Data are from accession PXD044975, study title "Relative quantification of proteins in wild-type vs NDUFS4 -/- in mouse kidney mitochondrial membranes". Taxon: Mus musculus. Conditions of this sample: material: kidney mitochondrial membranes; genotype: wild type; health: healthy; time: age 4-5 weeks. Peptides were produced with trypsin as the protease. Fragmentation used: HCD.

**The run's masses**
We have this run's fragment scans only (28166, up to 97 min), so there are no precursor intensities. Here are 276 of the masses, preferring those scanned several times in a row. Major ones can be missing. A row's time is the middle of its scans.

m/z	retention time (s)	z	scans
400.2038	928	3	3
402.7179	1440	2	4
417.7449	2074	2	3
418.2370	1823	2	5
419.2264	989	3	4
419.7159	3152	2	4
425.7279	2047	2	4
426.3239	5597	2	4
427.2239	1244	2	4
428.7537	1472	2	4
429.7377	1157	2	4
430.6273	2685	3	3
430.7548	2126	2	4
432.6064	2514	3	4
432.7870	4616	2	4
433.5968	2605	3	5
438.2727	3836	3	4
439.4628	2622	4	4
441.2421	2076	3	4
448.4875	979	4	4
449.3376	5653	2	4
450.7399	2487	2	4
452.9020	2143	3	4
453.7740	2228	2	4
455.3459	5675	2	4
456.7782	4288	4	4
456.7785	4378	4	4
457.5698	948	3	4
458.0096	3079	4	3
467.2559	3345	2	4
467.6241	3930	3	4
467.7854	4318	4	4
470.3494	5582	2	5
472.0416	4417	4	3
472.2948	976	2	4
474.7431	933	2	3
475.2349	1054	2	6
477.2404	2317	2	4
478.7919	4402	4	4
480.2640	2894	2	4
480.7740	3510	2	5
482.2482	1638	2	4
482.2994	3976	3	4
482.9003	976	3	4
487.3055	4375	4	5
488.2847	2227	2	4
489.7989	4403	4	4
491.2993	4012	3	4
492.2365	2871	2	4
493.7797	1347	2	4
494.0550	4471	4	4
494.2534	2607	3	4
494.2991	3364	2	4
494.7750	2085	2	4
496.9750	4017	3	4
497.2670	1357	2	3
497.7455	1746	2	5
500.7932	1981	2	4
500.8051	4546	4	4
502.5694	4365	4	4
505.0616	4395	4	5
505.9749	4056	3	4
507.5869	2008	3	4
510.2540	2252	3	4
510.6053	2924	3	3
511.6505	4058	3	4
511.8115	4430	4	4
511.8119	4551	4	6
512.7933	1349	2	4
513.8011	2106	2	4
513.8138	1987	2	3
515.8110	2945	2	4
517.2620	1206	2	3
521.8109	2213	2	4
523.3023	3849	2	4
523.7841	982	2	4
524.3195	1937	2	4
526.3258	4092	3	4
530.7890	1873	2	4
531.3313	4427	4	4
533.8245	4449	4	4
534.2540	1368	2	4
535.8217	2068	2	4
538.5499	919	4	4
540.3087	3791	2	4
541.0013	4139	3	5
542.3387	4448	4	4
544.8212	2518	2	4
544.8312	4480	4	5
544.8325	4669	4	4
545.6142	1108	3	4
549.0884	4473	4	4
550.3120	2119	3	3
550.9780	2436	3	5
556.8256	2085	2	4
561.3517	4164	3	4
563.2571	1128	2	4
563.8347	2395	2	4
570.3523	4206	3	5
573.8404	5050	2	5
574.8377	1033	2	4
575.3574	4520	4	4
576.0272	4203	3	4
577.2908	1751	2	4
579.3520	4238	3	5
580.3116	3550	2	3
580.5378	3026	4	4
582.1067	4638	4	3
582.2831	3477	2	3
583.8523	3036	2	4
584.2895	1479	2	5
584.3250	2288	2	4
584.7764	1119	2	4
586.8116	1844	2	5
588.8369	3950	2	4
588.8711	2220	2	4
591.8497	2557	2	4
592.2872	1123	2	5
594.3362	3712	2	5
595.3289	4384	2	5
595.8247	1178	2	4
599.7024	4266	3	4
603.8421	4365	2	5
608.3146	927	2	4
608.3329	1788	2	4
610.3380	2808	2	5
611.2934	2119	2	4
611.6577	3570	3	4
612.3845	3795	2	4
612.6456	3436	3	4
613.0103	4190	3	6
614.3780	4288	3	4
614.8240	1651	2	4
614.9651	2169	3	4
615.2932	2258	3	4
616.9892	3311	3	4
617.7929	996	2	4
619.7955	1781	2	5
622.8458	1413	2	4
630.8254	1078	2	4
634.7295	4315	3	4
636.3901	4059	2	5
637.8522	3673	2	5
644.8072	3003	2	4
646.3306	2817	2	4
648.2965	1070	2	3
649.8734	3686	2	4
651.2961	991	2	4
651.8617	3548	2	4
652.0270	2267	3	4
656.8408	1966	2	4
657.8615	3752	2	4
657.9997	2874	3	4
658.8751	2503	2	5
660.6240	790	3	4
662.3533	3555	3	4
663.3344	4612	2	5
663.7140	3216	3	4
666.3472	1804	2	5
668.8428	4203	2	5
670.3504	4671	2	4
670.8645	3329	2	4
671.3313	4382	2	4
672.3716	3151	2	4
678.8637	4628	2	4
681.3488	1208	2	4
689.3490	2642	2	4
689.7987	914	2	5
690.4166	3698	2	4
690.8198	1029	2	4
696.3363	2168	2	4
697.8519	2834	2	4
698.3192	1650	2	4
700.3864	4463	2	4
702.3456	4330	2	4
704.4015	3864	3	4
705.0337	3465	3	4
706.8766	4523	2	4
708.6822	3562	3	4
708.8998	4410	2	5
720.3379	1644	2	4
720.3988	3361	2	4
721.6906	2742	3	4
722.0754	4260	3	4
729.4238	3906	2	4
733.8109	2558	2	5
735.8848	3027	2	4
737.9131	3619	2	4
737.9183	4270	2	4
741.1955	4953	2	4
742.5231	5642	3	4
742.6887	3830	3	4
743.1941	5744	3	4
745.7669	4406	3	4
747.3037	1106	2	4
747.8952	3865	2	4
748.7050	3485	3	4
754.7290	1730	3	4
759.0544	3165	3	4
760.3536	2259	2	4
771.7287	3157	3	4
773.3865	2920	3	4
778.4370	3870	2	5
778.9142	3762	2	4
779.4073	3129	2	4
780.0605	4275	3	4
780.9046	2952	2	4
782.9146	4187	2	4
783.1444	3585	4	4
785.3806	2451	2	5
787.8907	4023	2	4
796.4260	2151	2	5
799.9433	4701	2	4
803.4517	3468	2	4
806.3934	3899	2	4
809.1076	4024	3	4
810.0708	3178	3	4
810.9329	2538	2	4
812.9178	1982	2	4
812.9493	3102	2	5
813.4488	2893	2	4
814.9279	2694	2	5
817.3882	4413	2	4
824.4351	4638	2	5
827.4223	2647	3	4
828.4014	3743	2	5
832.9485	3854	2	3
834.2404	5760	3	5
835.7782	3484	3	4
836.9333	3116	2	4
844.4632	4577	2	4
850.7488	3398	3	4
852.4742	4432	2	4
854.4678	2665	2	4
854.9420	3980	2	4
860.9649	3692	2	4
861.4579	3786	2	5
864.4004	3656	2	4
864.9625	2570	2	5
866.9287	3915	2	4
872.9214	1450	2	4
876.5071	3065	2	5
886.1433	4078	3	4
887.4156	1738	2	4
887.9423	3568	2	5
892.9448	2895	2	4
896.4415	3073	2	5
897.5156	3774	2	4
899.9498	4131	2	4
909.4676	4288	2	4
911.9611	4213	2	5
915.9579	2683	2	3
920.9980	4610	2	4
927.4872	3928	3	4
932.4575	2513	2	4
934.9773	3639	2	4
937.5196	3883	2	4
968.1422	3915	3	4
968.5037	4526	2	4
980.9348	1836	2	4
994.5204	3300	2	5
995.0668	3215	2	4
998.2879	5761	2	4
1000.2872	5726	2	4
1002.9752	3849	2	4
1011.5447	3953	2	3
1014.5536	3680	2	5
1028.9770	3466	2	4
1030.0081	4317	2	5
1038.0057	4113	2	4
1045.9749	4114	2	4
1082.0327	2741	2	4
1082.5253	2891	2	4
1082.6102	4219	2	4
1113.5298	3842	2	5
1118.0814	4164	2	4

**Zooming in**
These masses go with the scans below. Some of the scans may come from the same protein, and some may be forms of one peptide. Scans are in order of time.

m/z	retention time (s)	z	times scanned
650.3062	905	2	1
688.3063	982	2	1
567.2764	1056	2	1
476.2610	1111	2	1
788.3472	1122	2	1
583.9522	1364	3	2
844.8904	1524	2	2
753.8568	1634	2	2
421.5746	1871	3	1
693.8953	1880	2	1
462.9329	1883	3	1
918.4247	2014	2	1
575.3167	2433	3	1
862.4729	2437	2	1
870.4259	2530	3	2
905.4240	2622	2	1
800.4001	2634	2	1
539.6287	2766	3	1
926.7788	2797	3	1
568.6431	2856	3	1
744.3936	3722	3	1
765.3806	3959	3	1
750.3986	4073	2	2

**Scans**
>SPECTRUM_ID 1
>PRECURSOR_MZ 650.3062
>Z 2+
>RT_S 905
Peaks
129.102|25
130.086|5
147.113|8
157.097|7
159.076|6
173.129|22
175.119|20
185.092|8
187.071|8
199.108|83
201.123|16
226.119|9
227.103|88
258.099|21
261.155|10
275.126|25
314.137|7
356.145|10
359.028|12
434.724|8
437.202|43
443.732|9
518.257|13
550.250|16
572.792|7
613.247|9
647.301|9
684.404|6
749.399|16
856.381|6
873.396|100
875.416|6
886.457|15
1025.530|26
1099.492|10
Proposed sequence: LSPEPEEGAENK (confident, 99%)
From: Cadherin-16 (Cdh16, O88338)
Fragment ions: y1-H2O at 129.102; y1-NH3 at 130.086; y1 at 147.113; a2 at 173.129; b2 at 201.123; y2 at 261.155; int. SPE at 314.137; int. EPE at 356.145; y8++ at 437.202; y5 at 518.257; y10++ at 550.250; int. PEEGAE at 613.247; y6 at 647.301; y8 at 873.396; y10 at 1099.492

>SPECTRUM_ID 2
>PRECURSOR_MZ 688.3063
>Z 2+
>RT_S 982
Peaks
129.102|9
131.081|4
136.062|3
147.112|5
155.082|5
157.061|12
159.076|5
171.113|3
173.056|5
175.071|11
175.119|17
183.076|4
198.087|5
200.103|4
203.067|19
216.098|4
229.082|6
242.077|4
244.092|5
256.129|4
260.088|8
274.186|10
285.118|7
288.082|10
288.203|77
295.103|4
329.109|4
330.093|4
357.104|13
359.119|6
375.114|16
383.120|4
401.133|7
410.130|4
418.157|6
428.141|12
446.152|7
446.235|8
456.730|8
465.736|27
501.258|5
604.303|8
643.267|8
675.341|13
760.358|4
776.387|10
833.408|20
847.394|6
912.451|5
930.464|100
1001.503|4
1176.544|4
Proposed sequence: SDGDAPGTANSDLR (confident, 99%)
From: Cadherin-16 (Cdh16, O88338)
Fragment ions: int. GT-CO at 131.081; int. PG at 155.082; int. GT at 159.076; int. DG at 173.056; a2 at 175.071; y1 at 175.119; b2 at 203.067; b3-H2O at 242.077; int. GDA at 244.092; int. PGT at 256.129; b3 at 260.088; int. DGD at 288.082; y2 at 288.203; b4-H2O at 357.104; int. DGDA at 359.119; b4 at 375.114; a5 at 418.157; b5-H2O at 428.141; b5 at 446.152; y9-H2O++ at 456.730; y9++ at 465.736; y10++ at 501.258; y5 at 604.303; y6 at 675.341; y7 at 776.387; y8 at 833.408; y9-H2O at 912.451; y9 at 930.464; y10 at 1001.503

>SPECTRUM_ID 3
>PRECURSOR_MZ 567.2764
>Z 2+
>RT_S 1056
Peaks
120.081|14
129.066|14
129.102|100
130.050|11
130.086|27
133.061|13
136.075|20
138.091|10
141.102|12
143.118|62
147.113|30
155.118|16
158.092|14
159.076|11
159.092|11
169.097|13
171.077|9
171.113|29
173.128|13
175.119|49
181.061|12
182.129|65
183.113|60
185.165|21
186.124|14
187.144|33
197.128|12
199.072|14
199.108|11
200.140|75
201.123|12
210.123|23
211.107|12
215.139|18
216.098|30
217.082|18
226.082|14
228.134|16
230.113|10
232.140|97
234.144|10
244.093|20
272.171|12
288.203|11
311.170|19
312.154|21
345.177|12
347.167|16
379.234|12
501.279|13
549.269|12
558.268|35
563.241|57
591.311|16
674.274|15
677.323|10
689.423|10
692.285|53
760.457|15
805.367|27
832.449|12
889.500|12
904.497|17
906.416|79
Proposed sequence: QVTLESEDGR (confident, 99%)
From: Cadherin-16 (Cdh16, O88338)
Fragment ions: y1-NH3 at 158.092; y1 at 175.119; a2 at 200.140; b2-H2O at 210.123; b2-NH3 at 211.107; b2 at 228.134; y2 at 232.140; b3-H2O at 311.170; b3-NH3 at 312.154; y3 at 347.167; precursor-H2O++ at 558.268; y5 at 563.241; y6-H2O at 674.274; y6 at 692.285; y7 at 805.367; y8 at 906.416

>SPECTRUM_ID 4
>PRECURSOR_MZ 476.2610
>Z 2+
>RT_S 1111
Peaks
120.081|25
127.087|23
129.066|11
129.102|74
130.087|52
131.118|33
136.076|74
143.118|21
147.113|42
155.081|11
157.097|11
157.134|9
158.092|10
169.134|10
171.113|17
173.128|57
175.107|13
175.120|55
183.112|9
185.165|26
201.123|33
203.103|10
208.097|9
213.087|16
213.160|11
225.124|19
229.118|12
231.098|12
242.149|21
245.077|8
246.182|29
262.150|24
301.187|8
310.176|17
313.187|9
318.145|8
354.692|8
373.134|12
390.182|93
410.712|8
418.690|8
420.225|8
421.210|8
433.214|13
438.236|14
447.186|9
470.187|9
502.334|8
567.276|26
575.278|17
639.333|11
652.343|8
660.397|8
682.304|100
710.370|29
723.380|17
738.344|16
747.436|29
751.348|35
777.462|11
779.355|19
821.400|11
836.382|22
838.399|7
Proposed sequence: LQAYTEVK (probable, 90%)
From: Aldehyde dehydrogenase, mitochondrial (Aldh2, P47738)
Fragment ions: y1-H2O at 129.102; y1-NH3 at 130.087; imm(Y) at 136.076; y1 at 147.113; b2-NH3 at 225.124; b2 at 242.149; y2 at 246.182; b3 at 313.187; y7-H2O++ at 410.712; y5 at 639.333; y6 at 710.370; y7-NH3 at 821.400

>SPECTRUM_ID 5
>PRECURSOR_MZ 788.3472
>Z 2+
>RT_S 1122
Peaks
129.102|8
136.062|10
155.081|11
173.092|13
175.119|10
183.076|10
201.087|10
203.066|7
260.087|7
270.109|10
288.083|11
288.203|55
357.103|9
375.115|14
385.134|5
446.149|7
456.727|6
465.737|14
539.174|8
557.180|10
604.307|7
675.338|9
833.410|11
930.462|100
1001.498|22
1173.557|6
Against scan 2, the neutral mass is about 200.08 Da heavier. Shared peaks include that scan's y1, y2, y5, y6, y8, y9, y9++ and y10.
Proposed sequence: EASDGDAPGTANSDLR (confident, 99%)
From: Cadherin-16 (Cdh16, O88338)
Fragment ions: int. PG at 155.081; a2 at 173.092; y1 at 175.119; b2-H2O at 183.076; b2 at 201.087; int. SD at 203.066; int. SDG at 260.087; b3-H2O at 270.109; int. DGD at 288.083; y2 at 288.203; int. SDGD at 375.115; b4-H2O at 385.134; y9-H2O++ at 456.727; y9++ at 465.737; b6-H2O at 557.180; y5 at 604.307; y6 at 675.338; y8 at 833.410; y9 at 930.462; y10 at 1001.498; y12 at 1173.557

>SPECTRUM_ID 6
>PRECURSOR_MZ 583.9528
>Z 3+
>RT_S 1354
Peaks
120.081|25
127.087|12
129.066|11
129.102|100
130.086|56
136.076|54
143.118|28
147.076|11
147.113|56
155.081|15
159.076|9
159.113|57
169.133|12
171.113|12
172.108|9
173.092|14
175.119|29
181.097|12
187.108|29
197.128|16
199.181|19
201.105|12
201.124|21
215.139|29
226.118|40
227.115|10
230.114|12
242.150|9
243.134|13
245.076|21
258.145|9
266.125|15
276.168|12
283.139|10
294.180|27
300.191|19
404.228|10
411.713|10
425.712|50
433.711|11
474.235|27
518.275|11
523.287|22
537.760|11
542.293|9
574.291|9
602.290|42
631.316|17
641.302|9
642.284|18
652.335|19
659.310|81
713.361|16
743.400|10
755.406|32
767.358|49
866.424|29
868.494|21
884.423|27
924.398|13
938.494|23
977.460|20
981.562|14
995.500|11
Proposed sequence: SRTEQGPQVDETQFK (confident, 99%)
From: Aldehyde dehydrogenase, mitochondrial (Aldh2, P47738)
Fragment ions: imm(F) at 120.081; y1-H2O at 129.102; y1-NH3 at 130.086; y1 at 147.113; b2-NH3 at 227.115; int. QGP at 283.139; y2 at 294.180; y3-H2O at 404.228; b4 at 474.235; y4 at 523.287; y9-NH3++ at 537.760; a5 at 574.291; b5 at 602.290; a6 at 631.316; b6-H2O at 641.302; b6-NH3 at 642.284; y5 at 652.335; b6 at 659.310; y6 at 767.358; y7 at 866.424; b8 at 884.423; y8-NH3 at 977.460

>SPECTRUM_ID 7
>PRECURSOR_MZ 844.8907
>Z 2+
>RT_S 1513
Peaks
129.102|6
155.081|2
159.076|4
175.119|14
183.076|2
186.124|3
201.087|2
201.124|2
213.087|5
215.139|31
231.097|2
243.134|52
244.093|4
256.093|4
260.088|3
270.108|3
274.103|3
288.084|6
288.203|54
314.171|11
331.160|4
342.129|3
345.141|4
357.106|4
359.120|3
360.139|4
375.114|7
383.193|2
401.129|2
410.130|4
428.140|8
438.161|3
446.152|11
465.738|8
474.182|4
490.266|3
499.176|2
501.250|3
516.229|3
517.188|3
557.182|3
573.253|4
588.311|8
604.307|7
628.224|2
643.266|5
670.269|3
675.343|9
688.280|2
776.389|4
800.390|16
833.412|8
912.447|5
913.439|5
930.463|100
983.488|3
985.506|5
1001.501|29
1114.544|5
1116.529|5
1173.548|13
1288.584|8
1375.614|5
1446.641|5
Against scan 5, the neutral mass is about 113.09 Da heavier. The peaks in common include that scan's y2, y5, y6, y8, y9, y9++, y10 and y12. Moved by the same mass: scan 5's b2 to 314.171 (b3 here).
Proposed sequence: LEASDGDAPGTANSDLR (confident, 99%)
From: Cadherin-16 (Cdh16, O88338)
Fragment ions: int. PG at 155.081; int. AS at 159.076; y1 at 175.119; int. EA-H2O at 183.076; int. EA at 201.087; a2 at 215.139; b2 at 243.134; int. GDA at 244.093; int. ASD-H2O at 256.093; int. SDG at 260.088; int. ASD at 274.103; int. DGD at 288.084; y2 at 288.203; b3 at 314.171; int. DGDA at 359.120; int. SDGD at 375.114; b4-H2O at 383.193; y9++ at 465.738; y4 at 490.266; y10++ at 501.250; b5 at 516.229; b6 at 573.253; y5 at 604.307; b7-H2O at 670.269; y6 at 675.343; b7 at 688.280; y7 at 776.389; y8 at 833.412; y9-H2O at 912.447; y9-NH3 at 913.439; y9 at 930.463; y10-H2O at 983.488; y10 at 1001.501; y11 at 1116.529; y12 at 1173.548; y13 at 1288.584; y14 at 1375.614; y15 at 1446.641

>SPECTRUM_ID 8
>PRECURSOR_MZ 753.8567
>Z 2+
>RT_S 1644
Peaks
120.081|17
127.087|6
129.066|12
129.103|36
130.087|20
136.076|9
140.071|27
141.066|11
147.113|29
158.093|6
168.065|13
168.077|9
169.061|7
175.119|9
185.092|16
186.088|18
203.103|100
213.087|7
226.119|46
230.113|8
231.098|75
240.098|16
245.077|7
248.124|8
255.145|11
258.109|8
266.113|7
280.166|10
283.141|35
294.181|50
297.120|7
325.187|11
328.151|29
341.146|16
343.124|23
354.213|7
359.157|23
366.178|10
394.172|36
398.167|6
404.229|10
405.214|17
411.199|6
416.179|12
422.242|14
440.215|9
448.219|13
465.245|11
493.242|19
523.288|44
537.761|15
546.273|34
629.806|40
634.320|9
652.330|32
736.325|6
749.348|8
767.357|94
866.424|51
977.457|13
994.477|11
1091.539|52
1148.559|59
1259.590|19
Against scan 6, this peptide measures about 243.14 Da lighter. Shared peaks include scan 6's y1, y2, y4, y5, y6 and y7. Moved by the same mass: that scan's b4 to 231.098 (b2 here), b5 to 359.157 (b3 here), b6 to 416.179 (b4 here).
Proposed sequence: TEQGPQVDETQFK (confident, 99%)
From: Aldehyde dehydrogenase, mitochondrial (Aldh2, P47738)
Fragment ions: imm(F) at 120.081; y1-H2O at 129.103; y1-NH3 at 130.087; y1 at 147.113; int. QG-CO at 158.093; int. QG at 186.088; a2 at 203.103; b2-H2O at 213.087; int. PQ at 226.119; int. TQ at 230.113; b2 at 231.098; int. EQ-H2O at 240.098; int. DE at 245.077; int. EQ at 258.109; int. QGP at 283.141; y2 at 294.181; int. PQV at 325.187; b3-H2O at 341.146; b3 at 359.157; b4-H2O at 398.167; y3-H2O at 404.229; y3-NH3 at 405.214; int. QGPQ at 411.199; b4 at 416.179; y3 at 422.242; int. PQVD at 440.215; y4 at 523.288; y9-NH3++ at 537.761; y9++ at 546.273; y11-H2O++ at 629.806; y5-H2O at 634.320; y5 at 652.330; y6-H2O at 749.348; y6 at 767.357; y7 at 866.424; y8-NH3 at 977.457; y8 at 994.477; y9 at 1091.539; y10 at 1148.559; y11-NH3 at 1259.590

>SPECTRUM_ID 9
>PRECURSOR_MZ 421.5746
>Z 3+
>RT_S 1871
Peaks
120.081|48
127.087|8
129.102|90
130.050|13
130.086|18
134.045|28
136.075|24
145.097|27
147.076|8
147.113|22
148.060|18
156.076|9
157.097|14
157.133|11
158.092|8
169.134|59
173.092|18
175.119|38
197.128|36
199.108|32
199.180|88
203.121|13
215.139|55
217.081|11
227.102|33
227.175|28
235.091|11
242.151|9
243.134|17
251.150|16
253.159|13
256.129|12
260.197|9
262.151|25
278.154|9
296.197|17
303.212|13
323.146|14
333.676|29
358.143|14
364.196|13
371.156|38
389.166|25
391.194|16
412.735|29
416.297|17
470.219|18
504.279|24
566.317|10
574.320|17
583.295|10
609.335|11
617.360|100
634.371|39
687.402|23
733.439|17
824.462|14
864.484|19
Proposed sequence: LEPVHLAENLK (probable, 90%)
From: Cadherin-16 (Cdh16, O88338)
Fragment ions: y1-H2O at 129.102; y1-NH3 at 130.086; y1 at 147.113; a2 at 215.139; b2 at 243.134; y2 at 260.197; y7++ at 412.735; y10-H2O++ at 566.317; y5 at 574.320; y6 at 687.402; y7 at 824.462

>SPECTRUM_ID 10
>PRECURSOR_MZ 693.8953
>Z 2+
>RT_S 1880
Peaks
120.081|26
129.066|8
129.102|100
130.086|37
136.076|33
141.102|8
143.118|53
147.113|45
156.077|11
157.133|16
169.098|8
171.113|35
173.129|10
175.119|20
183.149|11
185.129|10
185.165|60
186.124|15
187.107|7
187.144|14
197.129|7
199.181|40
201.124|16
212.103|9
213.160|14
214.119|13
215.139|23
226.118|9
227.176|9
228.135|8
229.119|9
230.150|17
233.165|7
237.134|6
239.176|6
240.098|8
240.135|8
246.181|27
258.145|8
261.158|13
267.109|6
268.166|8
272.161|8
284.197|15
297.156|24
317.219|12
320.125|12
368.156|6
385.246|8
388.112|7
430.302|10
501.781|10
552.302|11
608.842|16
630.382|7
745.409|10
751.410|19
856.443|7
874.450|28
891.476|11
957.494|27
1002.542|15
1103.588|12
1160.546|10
Proposed sequence: GILTKEDAELAVK (confident, 99%)
From: 2-Hydroxyacid oxidase 2 (Hao2, Q9NYQ2)
Fragment ions: y1-H2O at 129.102; y1-NH3 at 130.086; a2 at 143.118; y1 at 147.113; b2 at 171.113; y2 at 246.181; b3 at 284.197; y3 at 317.219; b4 at 385.246; y4 at 430.302; y9++ at 501.781; y10++ at 552.302; y11++ at 608.842; y6 at 630.382; y7 at 745.409; y8-H2O at 856.443; y8 at 874.450; b9 at 957.494; y9 at 1002.542; y10 at 1103.588

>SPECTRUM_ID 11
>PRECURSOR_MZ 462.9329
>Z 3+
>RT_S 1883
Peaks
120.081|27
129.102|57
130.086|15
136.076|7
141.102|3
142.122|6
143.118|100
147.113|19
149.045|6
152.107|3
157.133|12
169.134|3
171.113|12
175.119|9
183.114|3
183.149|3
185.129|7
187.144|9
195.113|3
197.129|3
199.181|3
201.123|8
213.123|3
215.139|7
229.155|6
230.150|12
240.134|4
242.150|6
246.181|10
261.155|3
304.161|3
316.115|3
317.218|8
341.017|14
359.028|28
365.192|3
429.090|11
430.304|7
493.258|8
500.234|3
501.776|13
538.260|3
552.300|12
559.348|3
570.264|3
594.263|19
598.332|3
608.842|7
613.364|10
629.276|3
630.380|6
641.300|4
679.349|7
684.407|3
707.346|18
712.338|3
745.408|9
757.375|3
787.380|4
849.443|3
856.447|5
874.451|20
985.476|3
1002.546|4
The same neutral mass as scan 10, at another charge and at about the same time. The peaks in common include that scan's y4, y6, y7, y8, y9, y9++, y10++ and y11++.
Proposed sequence: GILTKEDAELAVK (confident, 99%)
From: 2-Hydroxyacid oxidase 2 (Hao2, Q9NYQ2)
Fragment ions: y1-H2O at 129.102; y1-NH3 at 130.086; a2 at 143.118; y1 at 147.113; int. LA-CO at 157.133; b2 at 171.113; int. LA at 185.129; int. LT-CO at 187.144; int. LT-H2O at 197.129; int. LT at 215.139; y2-NH3 at 229.155; int. TK at 230.150; y2 at 246.181; int. EDA at 316.115; y3 at 317.218; y4 at 430.304; y9-NH3++ at 493.258; y9++ at 501.776; y10++ at 552.300; y5 at 559.348; y11++ at 608.842; y6 at 630.380; y7 at 745.408; y8-H2O at 856.447; y8 at 874.451; y9 at 1002.546

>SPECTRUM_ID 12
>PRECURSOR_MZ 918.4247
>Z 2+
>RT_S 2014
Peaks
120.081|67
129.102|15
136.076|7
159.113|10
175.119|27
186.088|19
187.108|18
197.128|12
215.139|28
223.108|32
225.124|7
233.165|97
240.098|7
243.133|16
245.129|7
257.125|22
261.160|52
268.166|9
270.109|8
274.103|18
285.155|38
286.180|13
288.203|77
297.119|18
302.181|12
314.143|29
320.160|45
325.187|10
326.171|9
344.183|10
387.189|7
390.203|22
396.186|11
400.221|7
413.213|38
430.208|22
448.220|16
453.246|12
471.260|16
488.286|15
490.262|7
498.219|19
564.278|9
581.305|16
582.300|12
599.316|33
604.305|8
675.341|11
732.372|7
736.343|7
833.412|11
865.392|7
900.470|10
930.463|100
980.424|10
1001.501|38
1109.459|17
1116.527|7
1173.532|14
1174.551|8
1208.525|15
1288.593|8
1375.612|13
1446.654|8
Relative to scan 7, the neutral mass is about 147.07 Da heavier. Recurring here: that scan's y5, y6, y8, y9, y10, y11, y14 and y15. Moved by the same mass: scan 7's b2 to 390.203 (b3 here).
Proposed sequence: FLEASDGDAPGTANSDLR (confident, 99%)
From: Cadherin-16 (Cdh16, O88338)
Fragment ions: imm(F) at 120.081; y1 at 175.119; int. AN at 186.088; int. LE-CO at 215.139; int. LE-H2O at 225.124; a2 at 233.165; int. LE at 243.133; b2 at 261.160; int. ASD at 274.103; y2 at 288.203; b3 at 390.203; y4 at 490.262; y5 at 604.305; y6 at 675.341; y8 at 833.412; y9 at 930.463; y10 at 1001.501; y11 at 1116.527; y14 at 1375.612; y15 at 1446.654

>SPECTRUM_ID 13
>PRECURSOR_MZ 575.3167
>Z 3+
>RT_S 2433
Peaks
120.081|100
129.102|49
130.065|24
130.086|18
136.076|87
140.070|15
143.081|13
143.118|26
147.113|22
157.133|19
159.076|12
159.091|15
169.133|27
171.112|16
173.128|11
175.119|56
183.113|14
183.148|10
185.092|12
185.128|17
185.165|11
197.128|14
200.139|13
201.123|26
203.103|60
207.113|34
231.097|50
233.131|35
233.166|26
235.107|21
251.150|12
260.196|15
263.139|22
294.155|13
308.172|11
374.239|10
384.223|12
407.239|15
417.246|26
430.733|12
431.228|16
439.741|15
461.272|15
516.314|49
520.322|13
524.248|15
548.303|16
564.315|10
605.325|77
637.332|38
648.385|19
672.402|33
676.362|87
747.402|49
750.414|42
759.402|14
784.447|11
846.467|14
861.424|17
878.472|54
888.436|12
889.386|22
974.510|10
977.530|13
Proposed sequence: TEVGHLIQVAAGSSNLK (confident, 99%)
From: Aldehyde dehydrogenase, mitochondrial (Aldh2, P47738)
Fragment ions: y1-H2O at 129.102; y1-NH3 at 130.086; y1 at 147.113; a2 at 203.103; b2 at 231.097; y2 at 260.196; int. VGH at 294.155; int. GHL at 308.172; y3 at 374.239; int. VGHL at 407.239; b8-H2O++ at 430.733; b8-NH3++ at 431.228; b8++ at 439.741; y4 at 461.272; b5 at 524.248; y5 at 548.303; y6 at 605.325; b6 at 637.332; y7 at 676.362; y8 at 747.402; b7 at 750.414; y9 at 846.467; b8 at 878.472

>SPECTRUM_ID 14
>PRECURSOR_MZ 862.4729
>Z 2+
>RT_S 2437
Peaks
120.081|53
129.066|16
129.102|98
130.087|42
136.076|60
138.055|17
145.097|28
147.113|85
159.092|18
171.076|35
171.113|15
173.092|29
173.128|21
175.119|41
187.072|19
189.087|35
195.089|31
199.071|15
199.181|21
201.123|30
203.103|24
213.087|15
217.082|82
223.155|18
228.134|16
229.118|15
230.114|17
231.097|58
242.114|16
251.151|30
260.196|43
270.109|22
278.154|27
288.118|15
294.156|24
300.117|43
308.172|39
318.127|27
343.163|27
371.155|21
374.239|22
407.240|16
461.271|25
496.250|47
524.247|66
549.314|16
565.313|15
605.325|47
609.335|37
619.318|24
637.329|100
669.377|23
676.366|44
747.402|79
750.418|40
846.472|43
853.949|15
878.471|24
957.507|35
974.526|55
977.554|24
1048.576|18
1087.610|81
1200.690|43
The same neutral mass as scan 13, in a different charge state and at about the same time. Recurring here: scan 13's y1, y2, y3, y4, y6, y7, y8 and y9.
Proposed sequence: TEVGHLIQVAAGSSNLK (confident, 99%)
From: Aldehyde dehydrogenase, mitochondrial (Aldh2, P47738)
Fragment ions: int. AG at 129.066; y1-H2O at 129.102; y1-NH3 at 130.087; y1 at 147.113; int. VA at 171.113; int. GH at 195.089; int. EV-CO at 201.123; a2 at 203.103; b2-H2O at 213.087; int. HL-CO at 223.155; int. QV at 228.134; int. EV at 229.118; b2 at 231.097; int. HL at 251.151; y2 at 260.196; int. VGH at 294.156; int. GHL at 308.172; y3 at 374.239; int. VGHL at 407.240; y4 at 461.271; a5 at 496.250; b5 at 524.247; y6 at 605.325; a6 at 609.335; b6-H2O at 619.318; b6 at 637.329; y13++ at 669.377; y7 at 676.366; y8 at 747.402; b7 at 750.418; y9 at 846.472; precursor-NH3++ at 853.949; b8 at 878.471; y10-NH3 at 957.507; y10 at 974.526; b10 at 1048.576; y11 at 1087.610; y12 at 1200.690

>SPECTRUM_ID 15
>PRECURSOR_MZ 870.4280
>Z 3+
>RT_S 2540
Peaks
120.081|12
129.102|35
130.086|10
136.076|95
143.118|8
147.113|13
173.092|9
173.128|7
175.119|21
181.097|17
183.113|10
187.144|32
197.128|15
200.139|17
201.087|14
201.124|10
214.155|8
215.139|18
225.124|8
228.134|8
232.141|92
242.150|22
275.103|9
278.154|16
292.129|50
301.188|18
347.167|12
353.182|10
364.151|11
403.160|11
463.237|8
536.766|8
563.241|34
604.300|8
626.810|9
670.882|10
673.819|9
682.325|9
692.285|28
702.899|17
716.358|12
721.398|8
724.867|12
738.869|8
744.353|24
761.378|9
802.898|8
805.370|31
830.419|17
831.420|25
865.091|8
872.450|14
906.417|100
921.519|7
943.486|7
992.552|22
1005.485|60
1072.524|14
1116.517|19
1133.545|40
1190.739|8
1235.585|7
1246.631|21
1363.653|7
Relative to scan 3, the neutral mass is about 1475.72 Da heavier. Recurring here: scan 3's y1, y2, y3, y5, y6, y7 and y8.
Proposed sequence: TLDREEKAEYQLQVTLESEDGR (confident, 99%)
From: Cadherin-16 (Cdh16, O88338)
Fragment ions: imm(Y) at 136.076; int. AE-CO at 173.092; int. VT-CO at 173.128; y1 at 175.119; int. VT-H2O at 183.113; a2 at 187.144; b2-H2O at 197.128; int. KA at 200.139; int. AE at 201.087; int. VT at 201.124; int. QL-CO at 214.155; b2 at 215.139; int. QV at 228.134; y2 at 232.141; int. QL at 242.150; int. YQ at 292.129; y3 at 347.167; int. AEY at 364.151; b8-H2O++ at 463.237; b9++ at 536.766; y5 at 563.241; b11-NH3++ at 673.819; b11++ at 682.325; y6 at 692.285; a6 at 716.358; b12++ at 738.869; b6 at 744.353; b13++ at 802.898; y7 at 805.370; b7 at 872.450; y8 at 906.417; b8 at 943.486; y9 at 1005.485; b9 at 1072.524; y10-NH3 at 1116.517; y10 at 1133.545; b10 at 1235.585; y11 at 1246.631; b11 at 1363.653

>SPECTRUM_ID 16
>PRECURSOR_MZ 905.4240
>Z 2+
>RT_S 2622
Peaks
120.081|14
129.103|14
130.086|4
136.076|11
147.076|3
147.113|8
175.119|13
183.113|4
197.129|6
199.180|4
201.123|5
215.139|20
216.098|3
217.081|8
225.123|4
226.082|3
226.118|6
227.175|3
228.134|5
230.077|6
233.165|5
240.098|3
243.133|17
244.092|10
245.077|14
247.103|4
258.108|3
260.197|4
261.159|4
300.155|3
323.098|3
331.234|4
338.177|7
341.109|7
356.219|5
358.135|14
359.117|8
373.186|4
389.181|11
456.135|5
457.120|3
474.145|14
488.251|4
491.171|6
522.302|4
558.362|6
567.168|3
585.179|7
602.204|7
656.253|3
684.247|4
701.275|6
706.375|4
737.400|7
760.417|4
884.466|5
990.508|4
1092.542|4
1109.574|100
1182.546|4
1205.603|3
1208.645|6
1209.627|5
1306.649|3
Proposed sequence: DENDQVPQFSQAIYR (confident, 99%)
From: Cadherin-16 (Cdh16, O88338)
Fragment ions: imm(F) at 120.081; imm(Y) at 136.076; y1 at 175.119; int. VP at 197.129; int. SQ at 216.098; a2 at 217.081; int. EN-H2O at 226.082; int. PQ at 226.118; int. QV at 228.134; int. ND at 230.077; int. EN at 244.092; b2 at 245.077; y2 at 338.177; b3-H2O at 341.109; int. NDQ at 358.135; b3 at 359.117; int. PQF at 373.186; b4-H2O at 456.135; b4-NH3 at 457.120; b4 at 474.145; y4 at 522.302; b5-NH3 at 585.179; b5 at 602.204; b6-NH3 at 684.247; b6 at 701.275; y6 at 737.400; y7 at 884.466; y9-NH3 at 1092.542; y9 at 1109.574; y10 at 1208.645

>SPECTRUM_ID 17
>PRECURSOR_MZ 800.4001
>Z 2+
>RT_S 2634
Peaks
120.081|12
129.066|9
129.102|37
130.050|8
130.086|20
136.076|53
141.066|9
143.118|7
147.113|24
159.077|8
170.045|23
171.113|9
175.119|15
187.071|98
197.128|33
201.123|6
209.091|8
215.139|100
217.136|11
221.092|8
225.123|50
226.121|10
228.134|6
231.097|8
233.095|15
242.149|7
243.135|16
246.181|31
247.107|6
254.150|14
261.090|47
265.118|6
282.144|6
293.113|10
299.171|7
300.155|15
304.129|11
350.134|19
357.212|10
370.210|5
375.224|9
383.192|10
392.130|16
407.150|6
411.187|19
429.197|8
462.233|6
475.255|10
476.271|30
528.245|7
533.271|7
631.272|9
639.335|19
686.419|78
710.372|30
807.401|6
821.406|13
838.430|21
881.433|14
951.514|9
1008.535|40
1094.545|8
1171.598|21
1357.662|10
Compared with scan 4, the neutral mass is about 648.28 Da heavier. Recurring here: scan 4's y1, y2, y5 and y6.
Proposed sequence: ELGEYGLQAYTEVK (confident, 99%)
From: Aldehyde dehydrogenase, mitochondrial (Aldh2, P47738)
Fragment ions: y1-H2O at 129.102; y1-NH3 at 130.086; imm(Y) at 136.076; int. LG-CO at 143.118; y1 at 147.113; int. GE-CO at 159.077; int. LG at 171.113; int. GE at 187.071; a2 at 215.139; int. YG at 221.092; b2-H2O at 225.123; int. TE at 231.097; int. LQ at 242.149; b2 at 243.135; y2 at 246.181; int. YT-H2O at 247.107; int. YT at 265.118; b3-H2O at 282.144; int. EY at 293.113; int. GLQ at 299.171; b3 at 300.155; int. GEY at 350.134; y3-H2O at 357.212; int. GLQA at 370.210; y3 at 375.224; b4-H2O at 411.187; b4 at 429.197; int. YGLQ at 462.233; y4 at 476.271; b6-H2O at 631.272; y5 at 639.335; y6 at 710.372; y7-NH3 at 821.406; y7 at 838.430; y8 at 951.514; y9 at 1008.535; y10 at 1171.598; y12 at 1357.662

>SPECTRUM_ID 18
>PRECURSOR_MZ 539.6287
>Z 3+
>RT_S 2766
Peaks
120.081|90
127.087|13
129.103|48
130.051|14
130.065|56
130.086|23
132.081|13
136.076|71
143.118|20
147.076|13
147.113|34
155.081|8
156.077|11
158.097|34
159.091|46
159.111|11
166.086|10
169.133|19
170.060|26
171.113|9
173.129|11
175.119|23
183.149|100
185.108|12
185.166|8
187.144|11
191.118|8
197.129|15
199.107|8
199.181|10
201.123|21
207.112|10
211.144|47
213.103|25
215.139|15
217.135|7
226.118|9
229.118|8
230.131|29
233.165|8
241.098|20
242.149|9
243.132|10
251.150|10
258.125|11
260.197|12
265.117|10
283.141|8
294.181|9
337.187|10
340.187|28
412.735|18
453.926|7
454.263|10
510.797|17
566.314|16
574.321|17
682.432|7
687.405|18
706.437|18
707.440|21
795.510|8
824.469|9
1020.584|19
Relative to scan 9, this peptide measures about 354.16 Da heavier. Recurring here: that scan's y1, y2, y5, y6, y7 and y7++.
Proposed sequence: WAPLEPVHLAENLK (probable, 90%)
From: Cadherin-16 (Cdh16, O88338)
Fragment ions: y1-H2O at 129.103; y1-NH3 at 130.086; y1 at 147.113; imm(W) at 159.091; a2 at 230.131; b2 at 258.125; y2 at 260.197; int. PLE at 340.187; y7++ at 412.735; y12+++ at 453.926; y12+++ isotope at 454.263; y9++ at 510.797; y10-H2O++ at 566.314; y5 at 574.321; y6 at 687.405; y7 at 824.469; y9 at 1020.584

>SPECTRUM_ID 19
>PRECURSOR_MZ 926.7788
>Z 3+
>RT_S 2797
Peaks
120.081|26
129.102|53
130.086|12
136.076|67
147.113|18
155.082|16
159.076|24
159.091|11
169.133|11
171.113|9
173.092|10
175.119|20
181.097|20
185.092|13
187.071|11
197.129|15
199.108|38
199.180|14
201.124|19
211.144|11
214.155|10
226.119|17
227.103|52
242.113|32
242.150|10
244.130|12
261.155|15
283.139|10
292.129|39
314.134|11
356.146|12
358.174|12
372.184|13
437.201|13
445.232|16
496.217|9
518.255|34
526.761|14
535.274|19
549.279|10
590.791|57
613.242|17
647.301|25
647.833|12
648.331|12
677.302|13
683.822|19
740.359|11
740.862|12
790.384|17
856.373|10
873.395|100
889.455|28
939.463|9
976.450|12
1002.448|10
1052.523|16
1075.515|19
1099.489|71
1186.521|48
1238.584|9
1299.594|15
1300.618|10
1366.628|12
Relative to scan 1, this peptide measures about 1478.72 Da heavier. Shared peaks include scan 1's y1, y2, y5, y6, y8, y8++ and y10.
Proposed sequence: DAPGSPNSHIVYQLLSPEPEEGAENK (confident, 99%)
From: Cadherin-16 (Cdh16, O88338)
Fragment ions: y1-H2O at 129.102; y1-NH3 at 130.086; imm(Y) at 136.076; y1 at 147.113; int. PG at 155.082; a2 at 159.076; int. SP at 185.092; b2 at 187.071; int. PE-CO at 199.108; int. LS at 201.124; int. QL-CO at 214.155; int. APG at 226.119; int. PE at 227.103; int. PGS at 242.113; int. QL at 242.150; y2-NH3 at 244.130; y2 at 261.155; int. YQ at 292.129; int. SPE at 314.134; int. EPE at 356.146; y3-H2O at 372.184; y8++ at 437.201; y5 at 518.255; int. PNSHI at 549.279; int. PEEGAE at 613.242; y6 at 647.301; b13++ at 683.822; b14++ at 740.359; b14++ isotope at 740.862; y8-NH3 at 856.373; y8 at 873.395; b10 at 976.450; b11 at 1075.515; y10 at 1099.489; y11 at 1186.521; b12 at 1238.584; y12 at 1299.594; b13 at 1366.628

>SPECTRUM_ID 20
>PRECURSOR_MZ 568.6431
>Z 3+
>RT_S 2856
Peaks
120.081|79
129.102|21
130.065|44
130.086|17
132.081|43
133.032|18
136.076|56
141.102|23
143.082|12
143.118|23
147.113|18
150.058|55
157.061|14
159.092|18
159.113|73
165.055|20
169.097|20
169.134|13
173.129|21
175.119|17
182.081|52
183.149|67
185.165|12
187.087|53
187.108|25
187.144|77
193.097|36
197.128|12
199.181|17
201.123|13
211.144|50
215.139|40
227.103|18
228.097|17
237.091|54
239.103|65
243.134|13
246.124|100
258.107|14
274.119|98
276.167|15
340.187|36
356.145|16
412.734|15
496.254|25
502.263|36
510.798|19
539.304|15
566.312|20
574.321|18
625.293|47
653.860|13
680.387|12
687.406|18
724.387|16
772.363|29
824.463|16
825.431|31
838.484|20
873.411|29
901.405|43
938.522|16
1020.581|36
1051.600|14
Against scan 18, this peptide measures about 87.04 Da heavier. Recurring here: that scan's y1, y5, y6, y7, y7++, y9 and y9++.
Proposed sequence: SWAPLEPVHLAENLK (confident, 99%)
From: Cadherin-16 (Cdh16, O88338)
Fragment ions: y1-H2O at 129.102; y1-NH3 at 130.086; y1 at 147.113; imm(W) at 159.092; a2 at 246.124; b2 at 274.119; int. PLE at 340.187; y7++ at 412.734; y9++ at 510.798; y10-H2O++ at 566.312; y5 at 574.321; y12++ at 680.387; y6 at 687.406; y7 at 824.463; y9 at 1020.581

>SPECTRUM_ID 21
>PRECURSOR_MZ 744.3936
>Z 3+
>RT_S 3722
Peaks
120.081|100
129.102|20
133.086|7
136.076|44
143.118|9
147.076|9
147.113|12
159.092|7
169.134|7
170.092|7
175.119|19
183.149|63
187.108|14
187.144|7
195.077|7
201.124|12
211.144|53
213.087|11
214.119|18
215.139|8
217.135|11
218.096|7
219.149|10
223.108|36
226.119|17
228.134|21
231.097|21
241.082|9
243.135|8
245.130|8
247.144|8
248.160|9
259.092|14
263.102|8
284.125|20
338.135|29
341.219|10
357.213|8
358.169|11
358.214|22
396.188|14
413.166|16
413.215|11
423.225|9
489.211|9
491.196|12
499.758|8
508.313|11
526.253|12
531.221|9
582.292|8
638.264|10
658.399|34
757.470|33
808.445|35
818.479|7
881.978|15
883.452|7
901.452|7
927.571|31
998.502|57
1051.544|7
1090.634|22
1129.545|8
Proposed sequence: EEPLFPADELYGIVGANLKR (probable, 90%)
From: Methylcrotonoyl-CoA carboxylase beta chain, mitochondrial (Mccc2, Q3ULD5)
Fragment ions: imm(F) at 120.081; imm(Y) at 136.076; y1 at 175.119; int. VGA at 228.134; a2 at 231.097; b2-H2O at 241.082; b2 at 259.092; int. PAD at 284.125; b3-H2O at 338.135; int. IVGA at 341.219; int. PLF at 358.214; int. PADE at 413.166; int. PADEL at 526.253; y6 at 658.399; y7 at 757.470; y15++ at 808.445; y16++ at 881.978; y9 at 927.571; y10 at 1090.634

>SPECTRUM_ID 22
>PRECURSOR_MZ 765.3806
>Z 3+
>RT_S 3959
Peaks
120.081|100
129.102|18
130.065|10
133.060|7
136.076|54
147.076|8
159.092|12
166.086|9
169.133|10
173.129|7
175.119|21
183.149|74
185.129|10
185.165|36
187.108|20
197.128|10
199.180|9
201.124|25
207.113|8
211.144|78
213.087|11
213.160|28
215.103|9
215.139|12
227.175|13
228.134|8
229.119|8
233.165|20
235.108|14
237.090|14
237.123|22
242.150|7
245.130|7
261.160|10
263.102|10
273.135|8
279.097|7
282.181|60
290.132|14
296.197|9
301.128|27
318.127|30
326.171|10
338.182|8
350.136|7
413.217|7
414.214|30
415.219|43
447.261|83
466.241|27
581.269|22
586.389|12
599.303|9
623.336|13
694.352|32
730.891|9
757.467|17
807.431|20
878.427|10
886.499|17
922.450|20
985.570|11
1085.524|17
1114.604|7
Proposed sequence: GDKVTYVDFLAYDILDQYR (confident, 98%)
From: Glutathione S-transferase Mu 1 (Gstm1, P10649) (or a close relative)
Fragment ions: imm(F) at 120.081; imm(Y) at 136.076; y1 at 175.119; y2 at 338.182; int. AYD at 350.136; y3 at 466.241; y4 at 581.269; y5 at 694.352; y6 at 807.431; b8 at 878.427; y8 at 1085.524

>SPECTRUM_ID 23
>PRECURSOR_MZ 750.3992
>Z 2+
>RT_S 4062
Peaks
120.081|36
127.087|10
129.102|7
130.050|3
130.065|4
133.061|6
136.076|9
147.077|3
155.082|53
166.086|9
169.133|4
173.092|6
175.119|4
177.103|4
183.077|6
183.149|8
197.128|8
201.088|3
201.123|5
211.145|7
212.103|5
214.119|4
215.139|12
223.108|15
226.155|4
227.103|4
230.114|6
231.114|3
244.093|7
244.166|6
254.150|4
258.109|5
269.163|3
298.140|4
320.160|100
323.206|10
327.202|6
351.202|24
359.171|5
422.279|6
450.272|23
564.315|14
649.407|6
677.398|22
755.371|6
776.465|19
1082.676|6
Proposed sequence: EAGFPPGVVNIVPGF (likely, 70%)
From: Aldehyde dehydrogenase, mitochondrial (Aldh2, P47738), if the peptide is right
Fragment ions: imm(F) at 120.081; y1 at 166.086; a2 at 173.092; b2-H2O at 183.077; b2 at 201.088; y2 at 223.108; a3 at 230.114; int. PGV at 254.150; b3 at 258.109; y3 at 320.160; int. VNI at 327.202; int. PPGV at 351.202; int. PPGVV at 450.272; int. PPGVVN at 564.315; b8 at 755.371

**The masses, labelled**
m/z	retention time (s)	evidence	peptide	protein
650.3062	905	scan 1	LSPEPEEGAENK	Cdh16
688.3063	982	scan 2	SDGDAPGTANSDLR	Cdh16
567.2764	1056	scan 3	QVTLESEDGR	Cdh16
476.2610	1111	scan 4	LQAYTEVK	Aldh2
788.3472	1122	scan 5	EASDGDAPGTANSDLR	Cdh16
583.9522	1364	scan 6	SRTEQGPQVDETQFK	Aldh2
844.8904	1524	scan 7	LEASDGDAPGTANSDLR	Cdh16
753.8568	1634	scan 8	TEQGPQVDETQFK	Aldh2
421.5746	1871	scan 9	LEPVHLAENLK	Cdh16
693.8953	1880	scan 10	GILTKEDAELAVK	Hao2
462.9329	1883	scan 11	GILTKEDAELAVK	Hao2
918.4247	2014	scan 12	FLEASDGDAPGTANSDLR	Cdh16
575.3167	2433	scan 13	TEVGHLIQVAAGSSNLK	Aldh2
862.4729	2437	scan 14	TEVGHLIQVAAGSSNLK	Aldh2
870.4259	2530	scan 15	TLDREEKAEYQLQVTLESEDGR	Cdh16
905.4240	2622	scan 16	DENDQVPQFSQAIYR	Cdh16
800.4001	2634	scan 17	ELGEYGLQAYTEVK	Aldh2
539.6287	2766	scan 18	WAPLEPVHLAENLK	Cdh16
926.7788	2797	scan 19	DAPGSPNSHIVYQLLSPEPEEGAENK	Cdh16
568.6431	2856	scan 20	SWAPLEPVHLAENLK	Cdh16
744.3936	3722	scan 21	EEPLFPADELYGIVGANLKR	Mccc2
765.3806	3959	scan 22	GDKVTYVDFLAYDILDQYR	Gstm1 (or a close relative)
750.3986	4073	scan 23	EAGFPPGVVNIVPGF (uncertain)	Aldh2, if the peptide is right

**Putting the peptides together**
- Scans 1, 2, 3, 5, 7, 9, 12, 15, 16, 18, 19 and 20: 12 peptides of Cadherin-16 (Cdh16, O88338). These scans cover residues 85-106, 120-134, 149-166, 239-253 and 366-391 of its 830 residues.
- Scans 4, 6, 8, 13, 14 and 17: 5 peptides of Aldehyde dehydrogenase, mitochondrial (Aldh2, P47738). These scans cover residues 266-282, 356-370 and 495-508 of its 519 residues. Scan 23 may belong here too.